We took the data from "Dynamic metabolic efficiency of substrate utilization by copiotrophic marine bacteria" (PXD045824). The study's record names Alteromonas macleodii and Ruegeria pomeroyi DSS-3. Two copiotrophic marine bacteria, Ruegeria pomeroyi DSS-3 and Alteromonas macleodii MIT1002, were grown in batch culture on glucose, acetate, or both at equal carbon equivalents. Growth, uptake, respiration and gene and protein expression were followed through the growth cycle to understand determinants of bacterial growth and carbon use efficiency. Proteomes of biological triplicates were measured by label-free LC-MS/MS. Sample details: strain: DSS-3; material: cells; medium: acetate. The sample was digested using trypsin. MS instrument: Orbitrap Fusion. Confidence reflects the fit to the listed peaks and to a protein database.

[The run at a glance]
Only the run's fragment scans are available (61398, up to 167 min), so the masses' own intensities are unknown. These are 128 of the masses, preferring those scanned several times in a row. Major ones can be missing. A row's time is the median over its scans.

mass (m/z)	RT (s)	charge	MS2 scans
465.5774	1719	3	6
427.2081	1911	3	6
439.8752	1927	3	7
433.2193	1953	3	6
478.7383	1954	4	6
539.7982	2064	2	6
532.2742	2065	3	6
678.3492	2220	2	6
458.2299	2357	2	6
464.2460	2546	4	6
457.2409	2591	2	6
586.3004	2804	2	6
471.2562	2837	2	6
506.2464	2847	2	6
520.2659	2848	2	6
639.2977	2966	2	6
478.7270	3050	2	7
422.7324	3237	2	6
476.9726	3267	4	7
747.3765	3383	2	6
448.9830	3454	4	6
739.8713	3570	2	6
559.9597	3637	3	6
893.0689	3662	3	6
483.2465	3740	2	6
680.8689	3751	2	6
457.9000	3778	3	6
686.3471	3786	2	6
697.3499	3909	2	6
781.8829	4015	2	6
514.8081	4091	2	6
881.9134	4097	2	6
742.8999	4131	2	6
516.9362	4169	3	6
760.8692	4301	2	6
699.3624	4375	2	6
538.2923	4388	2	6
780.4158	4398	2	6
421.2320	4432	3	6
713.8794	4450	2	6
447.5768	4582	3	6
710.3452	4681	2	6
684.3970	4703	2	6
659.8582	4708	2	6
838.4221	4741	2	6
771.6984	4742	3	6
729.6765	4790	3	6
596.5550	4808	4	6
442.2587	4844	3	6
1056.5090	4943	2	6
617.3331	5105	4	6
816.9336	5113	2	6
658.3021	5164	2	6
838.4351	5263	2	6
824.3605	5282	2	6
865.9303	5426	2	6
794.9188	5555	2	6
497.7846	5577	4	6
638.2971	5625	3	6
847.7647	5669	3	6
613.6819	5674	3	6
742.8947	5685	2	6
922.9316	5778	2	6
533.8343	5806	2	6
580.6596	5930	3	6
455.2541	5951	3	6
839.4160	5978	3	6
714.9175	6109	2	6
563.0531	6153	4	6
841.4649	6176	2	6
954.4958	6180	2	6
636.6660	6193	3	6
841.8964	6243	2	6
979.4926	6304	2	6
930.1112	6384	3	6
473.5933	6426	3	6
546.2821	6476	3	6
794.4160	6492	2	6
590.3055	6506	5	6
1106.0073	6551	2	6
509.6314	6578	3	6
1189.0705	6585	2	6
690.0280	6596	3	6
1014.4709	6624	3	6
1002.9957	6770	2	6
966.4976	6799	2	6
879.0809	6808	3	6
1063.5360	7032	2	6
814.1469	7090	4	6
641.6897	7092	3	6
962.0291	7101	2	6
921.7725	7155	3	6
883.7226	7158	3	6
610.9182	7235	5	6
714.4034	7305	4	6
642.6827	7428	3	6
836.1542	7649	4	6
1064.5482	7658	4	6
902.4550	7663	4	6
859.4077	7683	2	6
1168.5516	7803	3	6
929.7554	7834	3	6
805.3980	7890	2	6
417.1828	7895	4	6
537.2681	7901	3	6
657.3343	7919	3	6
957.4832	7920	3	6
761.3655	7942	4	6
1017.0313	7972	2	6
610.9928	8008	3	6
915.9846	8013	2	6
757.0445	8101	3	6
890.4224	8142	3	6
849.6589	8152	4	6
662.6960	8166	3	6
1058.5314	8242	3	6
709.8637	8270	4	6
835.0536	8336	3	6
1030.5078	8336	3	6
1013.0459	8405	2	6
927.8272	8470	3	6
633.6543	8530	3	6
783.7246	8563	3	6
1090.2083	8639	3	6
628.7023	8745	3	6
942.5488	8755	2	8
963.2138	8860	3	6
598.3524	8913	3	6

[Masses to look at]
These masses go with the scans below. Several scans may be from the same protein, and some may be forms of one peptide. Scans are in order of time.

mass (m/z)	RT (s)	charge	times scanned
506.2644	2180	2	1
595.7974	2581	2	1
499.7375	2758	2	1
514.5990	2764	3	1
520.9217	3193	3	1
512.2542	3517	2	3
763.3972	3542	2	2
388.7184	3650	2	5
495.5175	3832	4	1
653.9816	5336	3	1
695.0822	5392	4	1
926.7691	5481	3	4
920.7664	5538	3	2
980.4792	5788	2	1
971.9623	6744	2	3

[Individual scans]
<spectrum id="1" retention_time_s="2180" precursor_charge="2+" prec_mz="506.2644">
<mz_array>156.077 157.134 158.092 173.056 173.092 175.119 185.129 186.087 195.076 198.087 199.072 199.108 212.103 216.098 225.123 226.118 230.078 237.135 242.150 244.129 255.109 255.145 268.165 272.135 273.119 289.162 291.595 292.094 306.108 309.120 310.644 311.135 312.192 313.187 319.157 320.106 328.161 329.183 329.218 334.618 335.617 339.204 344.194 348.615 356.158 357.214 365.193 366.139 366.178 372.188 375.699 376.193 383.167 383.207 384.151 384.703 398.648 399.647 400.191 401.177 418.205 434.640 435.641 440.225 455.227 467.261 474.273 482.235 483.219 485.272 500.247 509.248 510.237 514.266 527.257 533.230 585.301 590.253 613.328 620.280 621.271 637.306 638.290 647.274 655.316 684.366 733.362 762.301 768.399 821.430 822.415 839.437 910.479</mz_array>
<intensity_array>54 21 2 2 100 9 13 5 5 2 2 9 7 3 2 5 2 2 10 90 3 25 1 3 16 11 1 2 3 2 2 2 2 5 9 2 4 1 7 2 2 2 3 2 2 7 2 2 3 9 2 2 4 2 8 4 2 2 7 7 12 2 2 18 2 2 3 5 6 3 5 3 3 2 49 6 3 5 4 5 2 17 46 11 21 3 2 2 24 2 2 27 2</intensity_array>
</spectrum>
Fragment assignments: {"173.092": "b2", "244.129": "b3", "156.077": "y1", "527.257": "y5", "638.290": "y6-NH3", "839.437": "y8", "255.145": "y2", "768.399": "y7", "157.134": "int. AL-CO", "655.316": "y6", "440.225": "y4", "637.306": "y6-H2O", "273.119": "int. QSG", "185.129": "int. AL", "242.150": "int. LQ", "319.157": "y6-H2O++", "372.188": "int. SGQV", "357.214": "b4", "401.177": "int. QSGQ", "329.218": "a4", "186.087": "int. GQ", "313.187": "int. ALQ", "226.118": "b3-H2O", "384.703": "y7++", "328.161": "y6++", "509.248": "y5-H2O", "366.178": "y3-NH3", "255.109": "int. QSG-H2O", "485.272": "b5", "216.098": "int. QS", "822.415": "y8-NH3", "339.204": "b4-H2O", "237.135": "y2-H2O", "158.092": "int. GQ-CO", "198.087": "int. QS-H2O", "910.479": "y9", "821.430": "y8-H2O", "467.261": "b5-H2O", "365.193": "y3-H2O", "383.207": "y3", "376.193": "y7-NH3++", "375.699": "y7-H2O++", "329.183": "int. LQS"}
Best hit: TAALQSGQVH
Match probability: 0.99

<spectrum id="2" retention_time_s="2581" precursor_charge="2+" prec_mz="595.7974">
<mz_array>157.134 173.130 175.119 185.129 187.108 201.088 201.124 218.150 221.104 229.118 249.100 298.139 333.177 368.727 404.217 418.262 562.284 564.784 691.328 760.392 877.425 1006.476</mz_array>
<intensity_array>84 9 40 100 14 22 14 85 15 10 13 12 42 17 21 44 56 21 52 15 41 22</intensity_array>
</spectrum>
Fragment assignments: {"185.129": "b2", "218.150": "y2", "157.134": "a2", "562.284": "y6", "691.328": "y7", "333.177": "y3", "877.425": "y9", "1006.476": "y10", "201.088": "int. AE", "404.217": "y4", "187.108": "int. SV", "201.124": "y2-NH3", "229.118": "int. VE"}
Best hit: LAESVEASADAK
Match probability: 0.99

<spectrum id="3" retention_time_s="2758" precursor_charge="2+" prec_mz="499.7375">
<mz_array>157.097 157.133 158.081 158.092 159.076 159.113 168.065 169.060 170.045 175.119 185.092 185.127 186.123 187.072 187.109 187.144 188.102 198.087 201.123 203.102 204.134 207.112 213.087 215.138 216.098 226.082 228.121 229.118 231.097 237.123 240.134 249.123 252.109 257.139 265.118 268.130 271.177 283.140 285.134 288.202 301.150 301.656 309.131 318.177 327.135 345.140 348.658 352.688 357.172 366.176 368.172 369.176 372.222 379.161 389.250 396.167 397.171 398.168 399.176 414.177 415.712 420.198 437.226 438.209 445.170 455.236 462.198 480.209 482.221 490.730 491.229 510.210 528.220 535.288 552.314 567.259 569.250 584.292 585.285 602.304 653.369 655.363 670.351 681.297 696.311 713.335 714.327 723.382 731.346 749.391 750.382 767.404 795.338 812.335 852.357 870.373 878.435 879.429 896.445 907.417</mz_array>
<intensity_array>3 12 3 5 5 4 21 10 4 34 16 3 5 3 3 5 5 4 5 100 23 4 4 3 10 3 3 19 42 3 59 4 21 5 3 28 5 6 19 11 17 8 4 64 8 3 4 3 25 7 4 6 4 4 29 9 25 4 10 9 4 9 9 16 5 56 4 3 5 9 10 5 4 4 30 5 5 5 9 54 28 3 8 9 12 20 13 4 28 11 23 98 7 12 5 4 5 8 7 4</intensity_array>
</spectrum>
Fragment assignments: {"318.177": "y3", "240.134": "a3", "455.236": "y4", "602.304": "y5", "268.130": "b3", "731.346": "y6", "357.172": "y6-H2O++", "397.171": "b4", "204.134": "y2", "713.335": "y6-H2O", "301.150": "y3-NH3", "438.209": "y4-NH3", "714.327": "y6-NH3", "169.060": "b2", "491.229": "p-NH3++", "399.176": "int. FHN", "396.167": "int. EFH-H2O", "681.297": "b6", "585.285": "y5-NH3", "490.730": "p-H2O++", "414.177": "int. EFH", "437.226": "y4-H2O", "301.656": "y5++", "795.338": "b7", "366.176": "y6++", "369.176": "a4", "186.123": "y2-H2O", "852.357": "b8", "528.220": "int. EFHN", "309.131": "int. HNG", "415.712": "y7++", "379.161": "b4-H2O", "228.121": "y4++", "187.109": "y2-NH3"}
Best hit: [Gln->pyro-Glu]-QGVEFHNGK
Match probability: 0.99
Likely co-fragmented peptide: TENTYTIR, 2+, precursor 499.25. Ions: y1 175.119, b2 231.097, y2 288.202, b3 345.140, y3 389.250, y4 552.314, y6 767.404, y7 896.445

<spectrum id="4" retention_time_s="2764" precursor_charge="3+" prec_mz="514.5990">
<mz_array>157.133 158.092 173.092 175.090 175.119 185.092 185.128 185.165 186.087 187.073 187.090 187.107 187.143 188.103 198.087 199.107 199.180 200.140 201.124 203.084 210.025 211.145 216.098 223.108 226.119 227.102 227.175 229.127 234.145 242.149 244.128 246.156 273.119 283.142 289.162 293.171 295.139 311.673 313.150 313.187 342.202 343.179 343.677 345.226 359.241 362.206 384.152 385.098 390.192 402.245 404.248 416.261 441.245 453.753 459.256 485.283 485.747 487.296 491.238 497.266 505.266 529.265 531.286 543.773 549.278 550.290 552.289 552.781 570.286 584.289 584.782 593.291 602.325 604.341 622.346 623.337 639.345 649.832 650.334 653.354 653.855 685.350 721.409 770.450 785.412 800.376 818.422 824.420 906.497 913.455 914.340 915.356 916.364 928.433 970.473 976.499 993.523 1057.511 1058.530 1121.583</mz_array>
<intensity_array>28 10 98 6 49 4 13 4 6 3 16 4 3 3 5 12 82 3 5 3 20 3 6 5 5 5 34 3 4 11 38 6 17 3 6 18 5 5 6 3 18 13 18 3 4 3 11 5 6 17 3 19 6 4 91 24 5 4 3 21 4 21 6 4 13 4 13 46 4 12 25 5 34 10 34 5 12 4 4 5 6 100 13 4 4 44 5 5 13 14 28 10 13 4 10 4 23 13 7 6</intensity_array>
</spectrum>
Compared with scan 1, this peptide measures about 530.26 Da heavier. Recurring here: that scan's b2 and b3. Shifted by that mass, divided by the ion's charge: scan 1's y2 to 785.412 (y6 here), y3 to 913.455 (y7 here), y4 to 970.473 (y8 here), y5 to 1057.511 (y9 here), y6++ to 593.291 (y10++ here).
Fragment assignments: {"685.350": "y12++", "173.092": "b2", "175.119": "y1", "244.128": "b3", "584.782": "y10-NH3++", "485.283": "y4-CH4SO", "993.523": "b10", "497.266": "b10++", "529.265": "y9++", "343.677": "y5++", "273.119": "int. QSG", "402.245": "y3", "913.455": "y7", "1057.511": "y9", "721.409": "y6-CH4SO", "549.278": "y4", "584.289": "y10-H2O++", "970.473": "y8", "158.092": "y1-NH3", "1121.583": "y10-CH4SO", "653.855": "y12-CH4SO++ 13C", "289.162": "y2", "311.673": "y5-CH4SO++", "593.291": "y10++", "485.747": "y8++", "226.119": "b3-H2O", "653.354": "y12-CH4SO++", "650.334": "y11++ 13C", "976.499": "b10-NH3", "649.832": "y11++", "785.412": "y6", "313.187": "int. ALQ"}
Best hit: TAALQSGQVHM[Oxidation]INR
Match probability: 0.99
Likely co-fragmented peptide: ILDPEPSQK, 2+, precursor 513.78. Ions: b2 227.175, b3 342.202, y3 362.206, y4 459.256, y7 800.376

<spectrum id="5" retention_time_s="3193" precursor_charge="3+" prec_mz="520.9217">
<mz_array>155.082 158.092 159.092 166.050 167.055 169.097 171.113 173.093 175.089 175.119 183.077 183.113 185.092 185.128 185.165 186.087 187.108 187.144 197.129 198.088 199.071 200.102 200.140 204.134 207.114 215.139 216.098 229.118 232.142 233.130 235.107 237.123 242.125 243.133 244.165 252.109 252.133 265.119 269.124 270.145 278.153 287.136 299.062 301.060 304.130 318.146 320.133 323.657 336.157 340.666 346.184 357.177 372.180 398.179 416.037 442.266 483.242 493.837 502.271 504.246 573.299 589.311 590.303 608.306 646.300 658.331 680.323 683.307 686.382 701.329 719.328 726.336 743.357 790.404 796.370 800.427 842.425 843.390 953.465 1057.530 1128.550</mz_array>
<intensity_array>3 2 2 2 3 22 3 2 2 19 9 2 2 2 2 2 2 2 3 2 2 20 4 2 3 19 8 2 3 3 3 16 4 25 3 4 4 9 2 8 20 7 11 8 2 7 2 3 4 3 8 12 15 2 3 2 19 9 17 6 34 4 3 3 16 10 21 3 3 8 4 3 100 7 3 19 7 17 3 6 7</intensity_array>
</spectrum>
Fragment assignments: {"743.357": "y6", "169.097": "b2", "483.242": "y4", "175.119": "y1", "646.300": "y5", "372.180": "y6++", "270.145": "b3", "701.329": "b7-H2O", "346.184": "y3", "1128.550": "y10", "842.425": "y7", "318.146": "int. ATY-H2O", "287.136": "int. ASQ", "504.246": "b5", "1057.530": "y9", "252.133": "b3-H2O", "336.157": "int. ATY", "719.328": "b7", "242.125": "y4++", "726.336": "y6-NH3", "232.142": "y2", "953.465": "y8-NH3", "323.657": "y5++", "158.092": "y1-NH3", "398.179": "int. PYH", "269.124": "int. ASQ-H2O"}
Best hit: PATYASQVPYHNGR
Match probability: 0.99

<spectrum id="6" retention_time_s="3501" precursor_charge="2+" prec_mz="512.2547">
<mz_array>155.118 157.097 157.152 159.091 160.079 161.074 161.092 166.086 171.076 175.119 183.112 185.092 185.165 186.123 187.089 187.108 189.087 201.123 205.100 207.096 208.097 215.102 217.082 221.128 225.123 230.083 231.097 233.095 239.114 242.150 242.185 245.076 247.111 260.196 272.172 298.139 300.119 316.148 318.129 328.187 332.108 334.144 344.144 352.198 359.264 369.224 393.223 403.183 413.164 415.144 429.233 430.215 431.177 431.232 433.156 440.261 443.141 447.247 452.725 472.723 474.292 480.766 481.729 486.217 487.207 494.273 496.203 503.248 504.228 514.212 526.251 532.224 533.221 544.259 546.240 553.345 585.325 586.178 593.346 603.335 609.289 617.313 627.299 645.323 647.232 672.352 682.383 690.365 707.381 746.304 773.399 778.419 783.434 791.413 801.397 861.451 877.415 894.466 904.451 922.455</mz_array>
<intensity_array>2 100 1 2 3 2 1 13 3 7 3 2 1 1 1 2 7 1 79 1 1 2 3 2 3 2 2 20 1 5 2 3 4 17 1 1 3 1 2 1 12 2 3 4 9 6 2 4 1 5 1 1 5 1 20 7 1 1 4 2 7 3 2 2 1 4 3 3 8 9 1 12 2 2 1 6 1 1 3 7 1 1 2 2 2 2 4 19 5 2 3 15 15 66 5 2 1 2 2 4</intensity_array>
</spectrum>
Fragment assignments: {"205.100": "a2", "791.413": "y7", "233.095": "b2", "433.156": "int. TSED", "690.365": "y6", "260.196": "y2", "332.108": "int. SED", "359.264": "y3", "474.292": "y4", "603.335": "y5", "431.177": "int. SEDV", "452.725": "y8-H2O++", "922.455": "y8", "300.119": "int. TSE-H2O", "344.144": "int. EDV", "773.399": "y7-H2O", "503.248": "p-H2O++", "904.451": "y8-H2O", "242.185": "y2-H2O", "334.144": "b3", "746.304": "b7-H2O", "672.352": "y6-H2O", "318.129": "int. TSE", "647.232": "b6-H2O", "585.325": "y5-H2O", "328.187": "int. DVL"}
Best hit: TMTSEDVLK
Match probability: 0.99

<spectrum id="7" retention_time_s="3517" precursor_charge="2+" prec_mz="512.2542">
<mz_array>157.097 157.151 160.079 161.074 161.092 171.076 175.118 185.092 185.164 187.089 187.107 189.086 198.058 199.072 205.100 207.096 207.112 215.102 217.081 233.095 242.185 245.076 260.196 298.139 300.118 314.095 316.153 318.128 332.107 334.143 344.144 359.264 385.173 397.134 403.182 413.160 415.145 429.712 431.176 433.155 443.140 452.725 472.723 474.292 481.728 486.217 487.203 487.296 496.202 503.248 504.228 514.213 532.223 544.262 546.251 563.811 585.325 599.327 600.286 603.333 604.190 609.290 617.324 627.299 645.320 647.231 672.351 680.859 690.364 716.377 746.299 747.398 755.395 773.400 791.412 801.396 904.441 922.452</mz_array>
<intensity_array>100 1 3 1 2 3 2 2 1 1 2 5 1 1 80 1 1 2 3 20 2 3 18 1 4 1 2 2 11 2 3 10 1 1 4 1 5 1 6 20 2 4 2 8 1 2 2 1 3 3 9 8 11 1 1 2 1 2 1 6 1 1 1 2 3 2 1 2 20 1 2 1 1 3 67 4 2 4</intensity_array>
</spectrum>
The same precursor as scan 6 and at about the same time. Shared peaks include scan 6's b3, y2, y3, y4, y5, y6, y7 and y8.
Fragment assignments: {"205.100": "a2", "791.412": "y7", "233.095": "b2", "690.364": "y6", "433.155": "int. TSED", "260.196": "y2", "332.107": "int. SED", "359.264": "y3", "474.292": "y4", "603.333": "y5", "431.176": "int. SEDV", "189.086": "int. TS", "922.452": "y8", "452.725": "y8-H2O++", "300.118": "int. TSE-H2O", "344.144": "int. EDV", "773.400": "y7-H2O", "245.076": "int. ED", "171.076": "int. TS-H2O", "217.081": "int. SE", "503.248": "p-H2O++", "215.102": "int. DV", "242.185": "y2-H2O", "904.441": "y8-H2O", "334.143": "b3", "161.092": "int. TS-CO", "746.299": "b7-H2O", "187.107": "int. DV-CO", "318.128": "int. TSE", "647.231": "b6-H2O", "585.325": "y5-H2O", "314.095": "int. SED-H2O", "672.351": "y6-H2O", "199.072": "int. SE-H2O"}
Best hit: TMTSEDVLK
Match probability: 0.99

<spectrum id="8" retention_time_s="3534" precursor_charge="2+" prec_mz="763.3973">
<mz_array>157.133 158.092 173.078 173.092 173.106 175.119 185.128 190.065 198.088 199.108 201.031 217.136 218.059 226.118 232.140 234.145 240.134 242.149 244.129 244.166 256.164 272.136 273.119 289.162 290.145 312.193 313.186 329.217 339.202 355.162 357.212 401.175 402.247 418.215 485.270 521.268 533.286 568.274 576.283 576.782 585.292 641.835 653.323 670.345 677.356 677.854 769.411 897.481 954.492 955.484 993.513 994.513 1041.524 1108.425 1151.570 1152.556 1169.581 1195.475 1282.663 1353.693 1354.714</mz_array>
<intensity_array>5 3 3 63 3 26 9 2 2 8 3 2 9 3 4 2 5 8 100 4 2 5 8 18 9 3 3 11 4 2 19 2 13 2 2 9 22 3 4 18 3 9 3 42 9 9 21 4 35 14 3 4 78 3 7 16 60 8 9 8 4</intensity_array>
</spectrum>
Relative to scan 4, the neutral mass is about 16.00 Da lighter. Shared peaks include scan 4's b2, b3, b10, y1, y2 and y3. Moved by the same mass, divided by the ion's charge: that scan's y4 to 533.286, y6 to 769.411, y8 to 954.492, y9 to 1041.524, y9++ to 521.268.
Fragment assignments: {"244.129": "b3", "1041.524": "y9", "173.092": "b2", "1169.581": "y10", "670.345": "y5", "954.492": "y8", "175.119": "y1", "533.286": "y4", "769.411": "y6", "357.212": "b4", "289.162": "y2", "576.782": "y10-NH3++", "1152.556": "y10-NH3", "402.247": "y3", "329.217": "a4", "677.854": "y12++ 13C", "677.356": "y12++", "185.128": "int. AL", "1282.663": "y11", "641.835": "y11++", "521.268": "y9++", "242.149": "int. LQ", "273.119": "int. QSG", "1353.693": "y12", "1151.570": "y10-H2O", "272.136": "y2-NH3", "157.133": "int. AL-CO", "897.481": "y7", "339.202": "b4-H2O", "576.283": "y10-H2O++", "994.513": "b10 13C", "585.292": "y10++", "158.092": "y1-NH3", "313.186": "int. ALQ", "653.323": "y5-NH3", "993.513": "b10", "226.118": "b3-H2O", "485.270": "b5", "256.164": "int. AAL", "401.175": "int. QSGQ"}
Best hit: TAALQSGQVHMINR
Match probability: 0.99

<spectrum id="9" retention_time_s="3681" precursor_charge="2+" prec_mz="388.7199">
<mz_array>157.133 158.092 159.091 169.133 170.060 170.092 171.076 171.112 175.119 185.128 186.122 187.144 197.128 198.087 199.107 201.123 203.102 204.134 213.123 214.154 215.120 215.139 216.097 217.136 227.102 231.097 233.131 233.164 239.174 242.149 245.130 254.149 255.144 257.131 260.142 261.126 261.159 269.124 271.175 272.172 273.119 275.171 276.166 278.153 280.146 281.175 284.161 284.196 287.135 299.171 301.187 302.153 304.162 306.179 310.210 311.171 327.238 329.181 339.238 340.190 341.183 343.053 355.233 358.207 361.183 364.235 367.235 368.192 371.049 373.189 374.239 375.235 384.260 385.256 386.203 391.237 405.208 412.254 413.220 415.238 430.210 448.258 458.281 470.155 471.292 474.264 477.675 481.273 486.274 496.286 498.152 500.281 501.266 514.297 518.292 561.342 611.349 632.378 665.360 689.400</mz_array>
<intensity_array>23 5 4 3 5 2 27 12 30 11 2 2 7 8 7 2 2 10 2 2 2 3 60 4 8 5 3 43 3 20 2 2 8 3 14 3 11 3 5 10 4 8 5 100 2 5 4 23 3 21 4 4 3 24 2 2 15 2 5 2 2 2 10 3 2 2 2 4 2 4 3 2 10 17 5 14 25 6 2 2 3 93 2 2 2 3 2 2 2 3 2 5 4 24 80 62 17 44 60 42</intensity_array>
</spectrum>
Fragment assignments: {"278.153": "y2", "448.258": "y4", "561.342": "y5", "216.097": "b3", "632.378": "y6", "689.400": "y7", "284.196": "int. LGI", "299.171": "int. GALG", "242.149": "int. GAL", "260.142": "y2-H2O", "391.237": "y3", "355.233": "int. ALGI", "198.087": "b3-H2O", "386.203": "b5", "281.175": "y5++", "368.192": "b5-H2O", "302.153": "int. GIM", "301.187": "a4", "358.207": "a5", "261.126": "y2-NH3", "415.238": "int. LGIM", "329.181": "b4", "311.171": "b4-H2O", "481.273": "b6-H2O"}
Best hit: SGALGIMK
Match probability: 0.99

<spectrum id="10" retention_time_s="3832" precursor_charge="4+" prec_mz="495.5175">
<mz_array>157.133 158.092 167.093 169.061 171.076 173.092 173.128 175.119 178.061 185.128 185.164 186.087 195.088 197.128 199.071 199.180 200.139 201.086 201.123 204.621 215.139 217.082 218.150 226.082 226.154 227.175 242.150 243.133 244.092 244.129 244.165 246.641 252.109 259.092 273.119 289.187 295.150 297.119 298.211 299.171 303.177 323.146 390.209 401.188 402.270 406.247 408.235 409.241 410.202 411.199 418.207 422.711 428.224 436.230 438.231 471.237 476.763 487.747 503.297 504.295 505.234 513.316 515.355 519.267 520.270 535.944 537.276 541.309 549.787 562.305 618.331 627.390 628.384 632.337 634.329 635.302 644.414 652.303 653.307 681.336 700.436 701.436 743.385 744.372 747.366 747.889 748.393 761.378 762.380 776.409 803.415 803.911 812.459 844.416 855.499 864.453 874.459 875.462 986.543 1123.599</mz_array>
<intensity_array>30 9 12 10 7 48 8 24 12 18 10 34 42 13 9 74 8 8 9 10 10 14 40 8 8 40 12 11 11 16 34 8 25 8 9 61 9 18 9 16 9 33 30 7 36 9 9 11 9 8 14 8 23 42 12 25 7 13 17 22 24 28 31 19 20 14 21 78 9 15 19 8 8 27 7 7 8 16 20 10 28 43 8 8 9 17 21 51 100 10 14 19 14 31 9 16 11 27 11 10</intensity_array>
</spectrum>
Against scan 8, this peptide measures about 453.26 Da heavier. Recurring here: that scan's b2 and b3. Moved by the same mass, divided by the ion's charge: scan 8's y1 to 628.384 (y5 here), y3 to 855.499 (y7 here), y4 to 986.543 (y8 here), y5 to 1123.599 (y9 here), y9++ to 747.889 (y13++ here).
Fragment assignments: {"173.092": "b2", "244.165": "y2", "748.393": "y13++ 13C", "803.911": "y14-NH3++ 13C", "747.889": "y13++", "244.129": "b3", "562.305": "y9++", "803.415": "y14-NH3++", "986.543": "y8", "1123.599": "y9", "855.499": "y7", "226.154": "y2-H2O", "628.384": "y5"}
Best hit: TAALQSGQVHMINRVEPK
Match probability: 0.90
Likely co-fragmented peptide: GHGALTDQGQLLAAK, 3+, precursor 493.93. Ions: b2 195.088, y2 218.150, b3 252.109, y3 289.187, b4 323.146, y4 402.270, b5 436.230, y5 515.355, b6 537.276, b7 652.303, y7 700.436

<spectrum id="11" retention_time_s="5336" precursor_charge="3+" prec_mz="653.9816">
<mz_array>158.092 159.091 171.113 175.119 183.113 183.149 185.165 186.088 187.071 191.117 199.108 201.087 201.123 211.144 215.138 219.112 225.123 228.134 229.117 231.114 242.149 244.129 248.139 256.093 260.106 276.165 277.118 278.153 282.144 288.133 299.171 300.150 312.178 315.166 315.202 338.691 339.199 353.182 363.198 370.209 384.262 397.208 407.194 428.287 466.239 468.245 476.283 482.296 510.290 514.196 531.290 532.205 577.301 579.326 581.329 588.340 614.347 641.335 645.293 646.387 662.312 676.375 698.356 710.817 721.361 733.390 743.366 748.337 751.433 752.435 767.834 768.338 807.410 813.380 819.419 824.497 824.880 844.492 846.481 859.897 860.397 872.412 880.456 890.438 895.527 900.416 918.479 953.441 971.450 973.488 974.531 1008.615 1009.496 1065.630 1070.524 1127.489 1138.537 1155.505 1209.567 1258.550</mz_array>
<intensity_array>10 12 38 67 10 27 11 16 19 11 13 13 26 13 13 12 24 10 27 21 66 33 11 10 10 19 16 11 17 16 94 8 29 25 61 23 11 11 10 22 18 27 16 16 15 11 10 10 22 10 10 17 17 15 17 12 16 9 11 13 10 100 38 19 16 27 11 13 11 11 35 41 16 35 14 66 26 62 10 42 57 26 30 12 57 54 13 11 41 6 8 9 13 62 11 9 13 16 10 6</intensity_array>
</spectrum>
Fragment assignments: {"175.119": "y1", "900.416": "y8", "971.450": "y9", "698.356": "y6", "813.380": "y7", "312.178": "y2", "872.412": "b8-H2O", "532.205": "b5-NH3", "407.194": "y7++", "890.438": "b8", "743.366": "b7-H2O", "645.293": "b6-NH3", "953.441": "y9-H2O", "248.139": "a2", "1070.524": "y10", "662.312": "b6", "158.092": "y1-NH3", "641.335": "y5"}
Best hit: QFGDTLVEVASDGSIEHR
Match probability: 0.99
Likely co-fragmented peptide: IQGIAPLGEIPAK, 2+, precursor 653.89. Ions: b2 242.149, b3 299.171, y3 315.202, y4 428.287, y6 614.347, y9 895.527, y11 1065.630

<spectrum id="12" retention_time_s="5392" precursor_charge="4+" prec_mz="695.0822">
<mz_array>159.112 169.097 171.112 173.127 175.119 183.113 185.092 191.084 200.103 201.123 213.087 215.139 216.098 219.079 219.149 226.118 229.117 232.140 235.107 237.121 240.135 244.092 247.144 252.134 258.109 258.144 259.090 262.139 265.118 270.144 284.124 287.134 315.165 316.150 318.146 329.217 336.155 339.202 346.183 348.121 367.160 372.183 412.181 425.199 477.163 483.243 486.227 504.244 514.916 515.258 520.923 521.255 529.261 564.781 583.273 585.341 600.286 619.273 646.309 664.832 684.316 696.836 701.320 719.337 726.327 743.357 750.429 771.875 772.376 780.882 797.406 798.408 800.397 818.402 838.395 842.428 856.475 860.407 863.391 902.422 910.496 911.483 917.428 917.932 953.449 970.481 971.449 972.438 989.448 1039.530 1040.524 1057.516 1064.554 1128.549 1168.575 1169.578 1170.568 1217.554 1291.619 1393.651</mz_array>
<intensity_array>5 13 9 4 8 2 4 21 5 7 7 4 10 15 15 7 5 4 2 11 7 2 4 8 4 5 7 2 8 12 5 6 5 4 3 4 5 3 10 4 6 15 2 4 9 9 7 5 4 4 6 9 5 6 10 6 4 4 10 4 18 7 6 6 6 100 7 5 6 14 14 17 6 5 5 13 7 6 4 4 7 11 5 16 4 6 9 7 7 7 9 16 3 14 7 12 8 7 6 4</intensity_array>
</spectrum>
Against scan 5, this peptide measures about 1216.56 Da heavier. The peaks in common include scan 5's y3, y4, y5, y6, y6++, y7, y9 and y10.
Fragment assignments: {"743.357": "y6", "1057.516": "y9", "372.183": "y6++", "1128.549": "y10", "780.882": "y14++", "842.428": "y7", "169.097": "int. PA", "270.144": "int. PAT", "237.121": "int. TY-CO", "646.309": "y5", "346.183": "y3", "216.098": "int. TN", "483.243": "y4", "971.449": "b11-H2O", "521.255": "y14+++ 13C", "171.112": "b2", "265.118": "int. TY", "175.119": "y1", "252.134": "int. PAT-H2O", "989.448": "b11", "240.135": "b3-H2O", "1217.554": "b13", "213.087": "int. DP", "696.836": "y12++", "201.123": "int. SL", "772.376": "y14-NH3++", "970.481": "y8", "1291.619": "y11", "287.134": "int. ASQ", "520.923": "y14+++", "564.781": "y10++", "726.327": "y6-NH3", "504.244": "int. PATYA", "336.155": "int. ATY", "284.124": "int. DPA", "229.117": "int. LD", "315.165": "int. NSL", "258.144": "b3", "529.261": "y9++", "838.395": "y15++", "771.875": "y14-H2O++", "902.422": "b10", "953.449": "y8-NH3", "316.150": "int. SLD", "185.092": "int. DP-CO", "232.140": "y2", "173.127": "int. SL-CO", "339.202": "b4-H2O", "318.146": "int. ATY-H2O", "235.107": "int. YA", "183.113": "int. SL-H2O", "244.092": "int. GGE"}
Best hit: IGSVGGESTNSLDPATYASQVPYHNGR
Match probability: 0.99
Likely co-fragmented peptide: SMEEIITGTYDK, 2+, precursor 693.83. Ions: b2 219.079, y2 262.139, b3 348.121, y3 425.199, b4 477.163, y5 583.273, y6 684.316, y7 797.406, y9 1039.530, y10 1168.575

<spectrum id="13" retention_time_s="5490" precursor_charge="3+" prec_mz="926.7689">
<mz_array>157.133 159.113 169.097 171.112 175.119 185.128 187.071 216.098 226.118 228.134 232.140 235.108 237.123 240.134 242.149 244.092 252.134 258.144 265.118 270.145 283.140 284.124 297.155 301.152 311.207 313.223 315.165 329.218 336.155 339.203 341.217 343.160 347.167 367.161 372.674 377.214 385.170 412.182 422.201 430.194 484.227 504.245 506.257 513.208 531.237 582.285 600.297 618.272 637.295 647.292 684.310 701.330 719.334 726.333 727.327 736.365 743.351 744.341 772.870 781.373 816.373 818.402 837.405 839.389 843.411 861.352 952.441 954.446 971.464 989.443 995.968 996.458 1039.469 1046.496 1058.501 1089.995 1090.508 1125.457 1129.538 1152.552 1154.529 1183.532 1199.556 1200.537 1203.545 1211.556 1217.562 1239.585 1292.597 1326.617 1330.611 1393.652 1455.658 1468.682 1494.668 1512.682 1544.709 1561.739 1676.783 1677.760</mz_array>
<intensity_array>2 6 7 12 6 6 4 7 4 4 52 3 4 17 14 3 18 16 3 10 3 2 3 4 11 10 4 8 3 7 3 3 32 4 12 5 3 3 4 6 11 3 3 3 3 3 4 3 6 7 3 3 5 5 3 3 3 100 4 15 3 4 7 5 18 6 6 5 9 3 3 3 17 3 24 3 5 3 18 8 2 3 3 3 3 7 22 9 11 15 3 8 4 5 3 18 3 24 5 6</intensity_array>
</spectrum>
Compared with scan 12, this peptide measures about 0.99 Da heavier. Shared peaks include that scan's b2, b3, b11, b13, y1 and y2. Moved by the same mass, divided by the ion's charge: scan 12's y3 to 347.167, y4 to 484.227, y5 to 647.292, y6 to 744.341, y6++ to 372.674.
Fragment assignments: {"744.341": "y6", "232.140": "y2", "347.167": "y3", "1058.501": "y9", "1561.739": "y14", "1217.562": "b13", "1129.538": "y10", "843.411": "y7", "252.134": "int. PAT-H2O", "240.134": "b3-H2O", "258.144": "b3", "781.373": "y14++", "372.674": "y6++", "171.112": "b2", "1292.597": "y11", "484.227": "y4", "270.145": "int. PAT", "971.464": "y8", "1393.652": "y12", "339.203": "b4-H2O", "1211.556": "y23++", "169.097": "int. PA", "647.292": "y5", "216.098": "int. TN", "430.194": "int. NSLD", "175.119": "y1", "1468.682": "b16-H2O", "954.446": "y8-NH3", "600.297": "b7", "315.165": "int. NSL", "301.152": "int. GSVG", "187.071": "int. GE", "228.134": "int. QV", "237.123": "int. TY-CO", "244.092": "int. GGE", "1200.537": "b13-NH3", "513.208": "int. PYHN[Deamidated]", "1544.709": "y14-NH3", "343.160": "int. VGGE", "1199.556": "b13-H2O", "235.108": "int. YA", "582.285": "b7-H2O", "504.245": "int. PATYA", "1046.496": "y19++", "385.170": "int. DPAT", "297.155": "int. NSL-H2O", "1089.995": "y20++", "265.118": "int. TY", "989.443": "b11", "995.968": "y18++", "336.155": "int. ATY", "284.124": "int. DPA", "1154.529": "y21++"}
Best hit: IGSVGGESTNSLDPATYASQVPYHN[Deamidated]GR
Match probability: 0.99

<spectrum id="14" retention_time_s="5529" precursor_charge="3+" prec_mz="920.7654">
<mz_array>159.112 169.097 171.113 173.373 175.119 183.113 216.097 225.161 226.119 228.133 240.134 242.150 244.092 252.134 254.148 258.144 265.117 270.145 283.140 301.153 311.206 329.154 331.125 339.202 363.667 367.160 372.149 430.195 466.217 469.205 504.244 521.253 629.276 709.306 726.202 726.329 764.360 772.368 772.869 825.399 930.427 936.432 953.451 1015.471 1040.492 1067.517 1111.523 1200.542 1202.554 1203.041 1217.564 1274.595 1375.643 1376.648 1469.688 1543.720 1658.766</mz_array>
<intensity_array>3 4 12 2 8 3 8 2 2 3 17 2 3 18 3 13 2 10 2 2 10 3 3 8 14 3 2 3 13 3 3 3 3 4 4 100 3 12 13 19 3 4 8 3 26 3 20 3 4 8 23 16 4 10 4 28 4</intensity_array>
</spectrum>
Relative to scan 12, the neutral mass is about 17.03 Da lighter. The peaks in common include scan 12's b2, b3, b13 and y1. Shifted by that mass, divided by the ion's charge: scan 12's y3 to 329.154, y4 to 466.217, y5 to 629.276, y6 to 726.329, y6++ to 363.667.
Fragment assignments: {"726.329": "y6", "1543.720": "y14", "1040.492": "y9", "1217.564": "b13", "1111.523": "y10", "825.399": "y7", "252.134": "int. PAT-H2O", "240.134": "b3-H2O", "1274.595": "y11", "363.667": "y6++", "466.217": "y4", "258.144": "b3", "772.869": "y14++ 13C", "772.368": "y14++", "171.113": "b2", "270.145": "int. PAT", "175.119": "y1", "953.451": "y8", "339.202": "b4-H2O", "216.097": "int. TN", "1375.643": "y12", "709.306": "y6-NH3", "169.097": "int. PA", "1658.766": "y15", "1469.688": "b16-NH3", "936.432": "y8-NH3", "1202.554": "y23++", "244.092": "int. GGE", "1200.542": "b13-NH3", "430.195": "int. NSLD", "329.154": "y3", "629.276": "y5", "504.244": "int. PATYA", "228.133": "int. QV", "331.125": "int. GGES", "265.117": "int. TY", "301.153": "int. GSVG"}
Best hit: IGSVGGESTNSLDPATYASQVPYHN[Ammonia-loss]GR
Match probability: 0.70
Alternatives: another sequence or form (confidence 0.30)

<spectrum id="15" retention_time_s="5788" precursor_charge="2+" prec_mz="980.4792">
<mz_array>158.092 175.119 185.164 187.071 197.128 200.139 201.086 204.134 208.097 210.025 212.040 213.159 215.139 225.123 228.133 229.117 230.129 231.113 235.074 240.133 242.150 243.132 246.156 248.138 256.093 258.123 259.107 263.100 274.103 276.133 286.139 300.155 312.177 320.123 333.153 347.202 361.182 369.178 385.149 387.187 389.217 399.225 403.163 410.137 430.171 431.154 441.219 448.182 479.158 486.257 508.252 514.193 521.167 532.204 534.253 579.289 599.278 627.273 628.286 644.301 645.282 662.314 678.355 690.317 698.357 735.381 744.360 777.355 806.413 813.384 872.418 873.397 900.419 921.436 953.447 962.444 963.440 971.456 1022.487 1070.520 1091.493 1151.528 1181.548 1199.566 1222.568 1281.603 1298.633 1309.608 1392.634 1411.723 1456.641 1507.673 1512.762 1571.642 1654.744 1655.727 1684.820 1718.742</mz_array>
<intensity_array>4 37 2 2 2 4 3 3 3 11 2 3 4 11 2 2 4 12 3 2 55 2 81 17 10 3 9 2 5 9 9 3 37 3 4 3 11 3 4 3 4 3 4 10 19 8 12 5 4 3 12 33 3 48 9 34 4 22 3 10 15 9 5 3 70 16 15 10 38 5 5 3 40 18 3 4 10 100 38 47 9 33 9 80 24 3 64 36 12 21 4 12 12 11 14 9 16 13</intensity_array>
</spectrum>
The same neutral mass as scan 11, at another charge, but 8 min later. Shared peaks include that scan's b6, y1, y2, y6, y7, y8, y9 and y10.
Fragment assignments: {"971.456": "y9", "1199.566": "y11", "698.357": "y6", "1298.633": "y12", "532.204": "b5-NH3", "1070.520": "y10", "900.419": "y8", "312.177": "y2", "175.119": "y1", "1411.723": "y13", "430.171": "b4-H2O", "248.138": "a2", "1684.820": "y16", "744.360": "b7-NH3", "645.282": "b6-NH3", "1512.762": "y14", "441.219": "y3", "225.123": "int. IE-H2O", "256.093": "int. GDT-H2O", "644.301": "b6-H2O", "1181.548": "y11-H2O", "259.107": "b2-NH3", "276.133": "b2", "662.314": "b6", "431.154": "b4-NH3", "274.103": "int. GDT", "448.182": "b4", "813.384": "y7", "872.418": "b8-H2O", "215.139": "int. TL", "333.153": "b3", "158.092": "y1-NH3", "1281.603": "y12-NH3", "399.225": "int. VEVA", "387.187": "int. GDTL", "258.123": "b2-H2O", "873.397": "b8-NH3", "953.447": "y9-H2O", "213.159": "int. LV", "320.123": "int. FGD", "300.155": "int. EVA", "229.117": "int. VE", "197.128": "int. TL-H2O", "185.164": "int. LV-CO", "243.132": "int. IE"}
Best hit: QFGDTLVEVASDGSIEHR
Match probability: 0.90
Likely co-fragmented peptide: LQFDM[Oxidation]SAETDAGVAFDAR, 2+, precursor 980.43. Ions: b2 242.150, y2 246.156, y3 361.182, b3 389.217, y4 508.252, y5 579.289, y6 678.355, y7 735.381, y8 806.413, y9 921.436, y10 1022.487, y11 1151.528, y12 1222.568, y13 1309.608, y14 1456.641

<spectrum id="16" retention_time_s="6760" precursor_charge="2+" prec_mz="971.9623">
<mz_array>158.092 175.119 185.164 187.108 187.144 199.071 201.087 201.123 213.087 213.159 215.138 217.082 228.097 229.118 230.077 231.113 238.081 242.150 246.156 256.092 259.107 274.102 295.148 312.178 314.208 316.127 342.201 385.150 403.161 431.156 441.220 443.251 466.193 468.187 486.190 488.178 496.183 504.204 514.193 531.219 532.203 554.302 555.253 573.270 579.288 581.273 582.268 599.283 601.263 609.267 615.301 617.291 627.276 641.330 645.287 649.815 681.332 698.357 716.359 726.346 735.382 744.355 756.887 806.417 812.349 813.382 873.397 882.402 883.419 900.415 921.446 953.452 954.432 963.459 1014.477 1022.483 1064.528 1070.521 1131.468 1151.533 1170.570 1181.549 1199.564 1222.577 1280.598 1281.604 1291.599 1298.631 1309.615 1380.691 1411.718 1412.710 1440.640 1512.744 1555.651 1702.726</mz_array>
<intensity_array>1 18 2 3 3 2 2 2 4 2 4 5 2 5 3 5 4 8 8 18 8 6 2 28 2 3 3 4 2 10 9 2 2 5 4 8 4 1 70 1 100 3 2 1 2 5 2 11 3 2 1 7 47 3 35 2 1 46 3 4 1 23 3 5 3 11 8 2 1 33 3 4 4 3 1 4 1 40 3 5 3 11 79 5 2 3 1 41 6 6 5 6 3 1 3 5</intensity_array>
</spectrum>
Relative to scan 11, the neutral mass is about 17.01 Da lighter. Recurring here: scan 11's y1, y2, y5, y6, y7, y8 and y10. Moved by the same mass: scan 11's b6 to 645.287.
Fragment assignments: {"532.203": "b5", "1199.564": "y11", "514.193": "b5-H2O", "627.276": "b6-H2O", "698.357": "y6", "1298.631": "y12", "1070.521": "y10", "645.287": "b6", "900.415": "y8", "312.178": "y2", "744.355": "b7", "175.119": "y1", "256.092": "int. GDT-H2O", "1181.549": "y11-H2O", "813.382": "y7", "431.156": "b4", "441.220": "y3", "873.397": "b8", "259.107": "b2", "617.291": "a6", "1412.710": "y13 13C", "274.102": "int. GDT", "1411.718": "y13", "217.082": "int. DT", "229.118": "int. VE", "231.113": "a2", "726.346": "b7-H2O", "954.432": "y9-NH3", "215.138": "int. TL", "187.144": "int. TL-CO", "342.201": "int. LVE", "554.302": "y4", "641.330": "y5", "1281.604": "y12-NH3", "716.359": "a7", "756.887": "y14++", "316.127": "b3", "201.123": "int. SI", "443.251": "int. TLVE", "199.071": "int. DT-H2O", "403.161": "a4", "185.164": "int. LV-CO", "213.159": "int. LV", "649.815": "y12++", "314.208": "int. TLV", "882.402": "y8-H2O", "295.148": "y2-NH3", "681.332": "y6-NH3", "158.092": "y1-NH3"}
Best hit: [Gln->pyro-Glu]-QFGDTLVEVASDGSIEHR
Match probability: 0.99
Likely co-fragmented peptide: LQFDMSAETDAGVAFDAR, 2+, precursor 972.45. Ions: b2 242.150, y2 246.156, y5 579.288, y7 735.382, y8 806.417, y9 921.446, y10 1022.483, y11 1151.533, y14 1440.640, y16 1702.726

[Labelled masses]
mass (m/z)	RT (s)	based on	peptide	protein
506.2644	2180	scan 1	TAALQSGQVH	Peptide/nickel/opine uptake family ABC transporter, periplasmic substrate-binding protein (Q5LP55)
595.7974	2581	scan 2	LAESVEASADAK	Peptide/nickel/opine uptake family ABC transporter, periplasmic substrate-binding protein (Q5LP55)
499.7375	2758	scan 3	[Gln->pyro-Glu]-QGVEFHNGK	Peptide/nickel/opine uptake family ABC transporter, periplasmic substrate-binding protein (Q5LP55)
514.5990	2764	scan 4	TAALQSGQVHM[Oxidation]INR	Peptide/nickel/opine uptake family ABC transporter, periplasmic substrate-binding protein (Q5LP55)
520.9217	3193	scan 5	PATYASQVPYHNGR	Peptide/nickel/opine uptake family ABC transporter, periplasmic substrate-binding protein (Q5LP55)
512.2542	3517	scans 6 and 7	TMTSEDVLK	Peptide/nickel/opine uptake family ABC transporter, periplasmic substrate-binding protein (Q5LP55)
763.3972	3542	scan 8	TAALQSGQVHMINR	Peptide/nickel/opine uptake family ABC transporter, periplasmic substrate-binding protein (Q5LP55)
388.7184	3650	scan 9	SGALGIMK	Peptide/nickel/opine uptake family ABC transporter, periplasmic substrate-binding protein (Q5LP55)
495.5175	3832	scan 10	TAALQSGQVHMINRVEPK	Peptide/nickel/opine uptake family ABC transporter, periplasmic substrate-binding protein (Q5LP55)
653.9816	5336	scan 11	QFGDTLVEVASDGSIEHR	Peptide/nickel/opine uptake family ABC transporter, periplasmic substrate-binding protein (Q5LP55)
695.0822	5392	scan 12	IGSVGGESTNSLDPATYASQVPYHNGR	Peptide/nickel/opine uptake family ABC transporter, periplasmic substrate-binding protein (Q5LP55)
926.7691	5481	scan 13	IGSVGGESTNSLDPATYASQVPYHN[Deamidated]GR	Peptide/nickel/opine uptake family ABC transporter, periplasmic substrate-binding protein (Q5LP55)
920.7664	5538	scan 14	IGSVGGESTNSLDPATYASQVPYHN[Ammonia-loss]GR (uncertain)	Peptide/nickel/opine uptake family ABC transporter, periplasmic substrate-binding protein (Q5LP55), if the peptide is right
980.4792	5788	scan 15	QFGDTLVEVASDGSIEHR	Peptide/nickel/opine uptake family ABC transporter, periplasmic substrate-binding protein (Q5LP55)
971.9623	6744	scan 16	[Gln->pyro-Glu]-QFGDTLVEVASDGSIEHR	Peptide/nickel/opine uptake family ABC transporter, periplasmic substrate-binding protein (Q5LP55)

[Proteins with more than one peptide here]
- Scans 1, 2, 3, 4, 5, 6, 7, 8, 9, 10, 11, 12, 13, 15 and 16: 10 peptides of Peptide/nickel/opine uptake family ABC transporter, periplasmic substrate-binding protein (SPO2995, Q5LP55). These scans cover residues 88-144, 152-169, 181-188 and 281-298 of its 558 residues. Scan 14 may belong here too.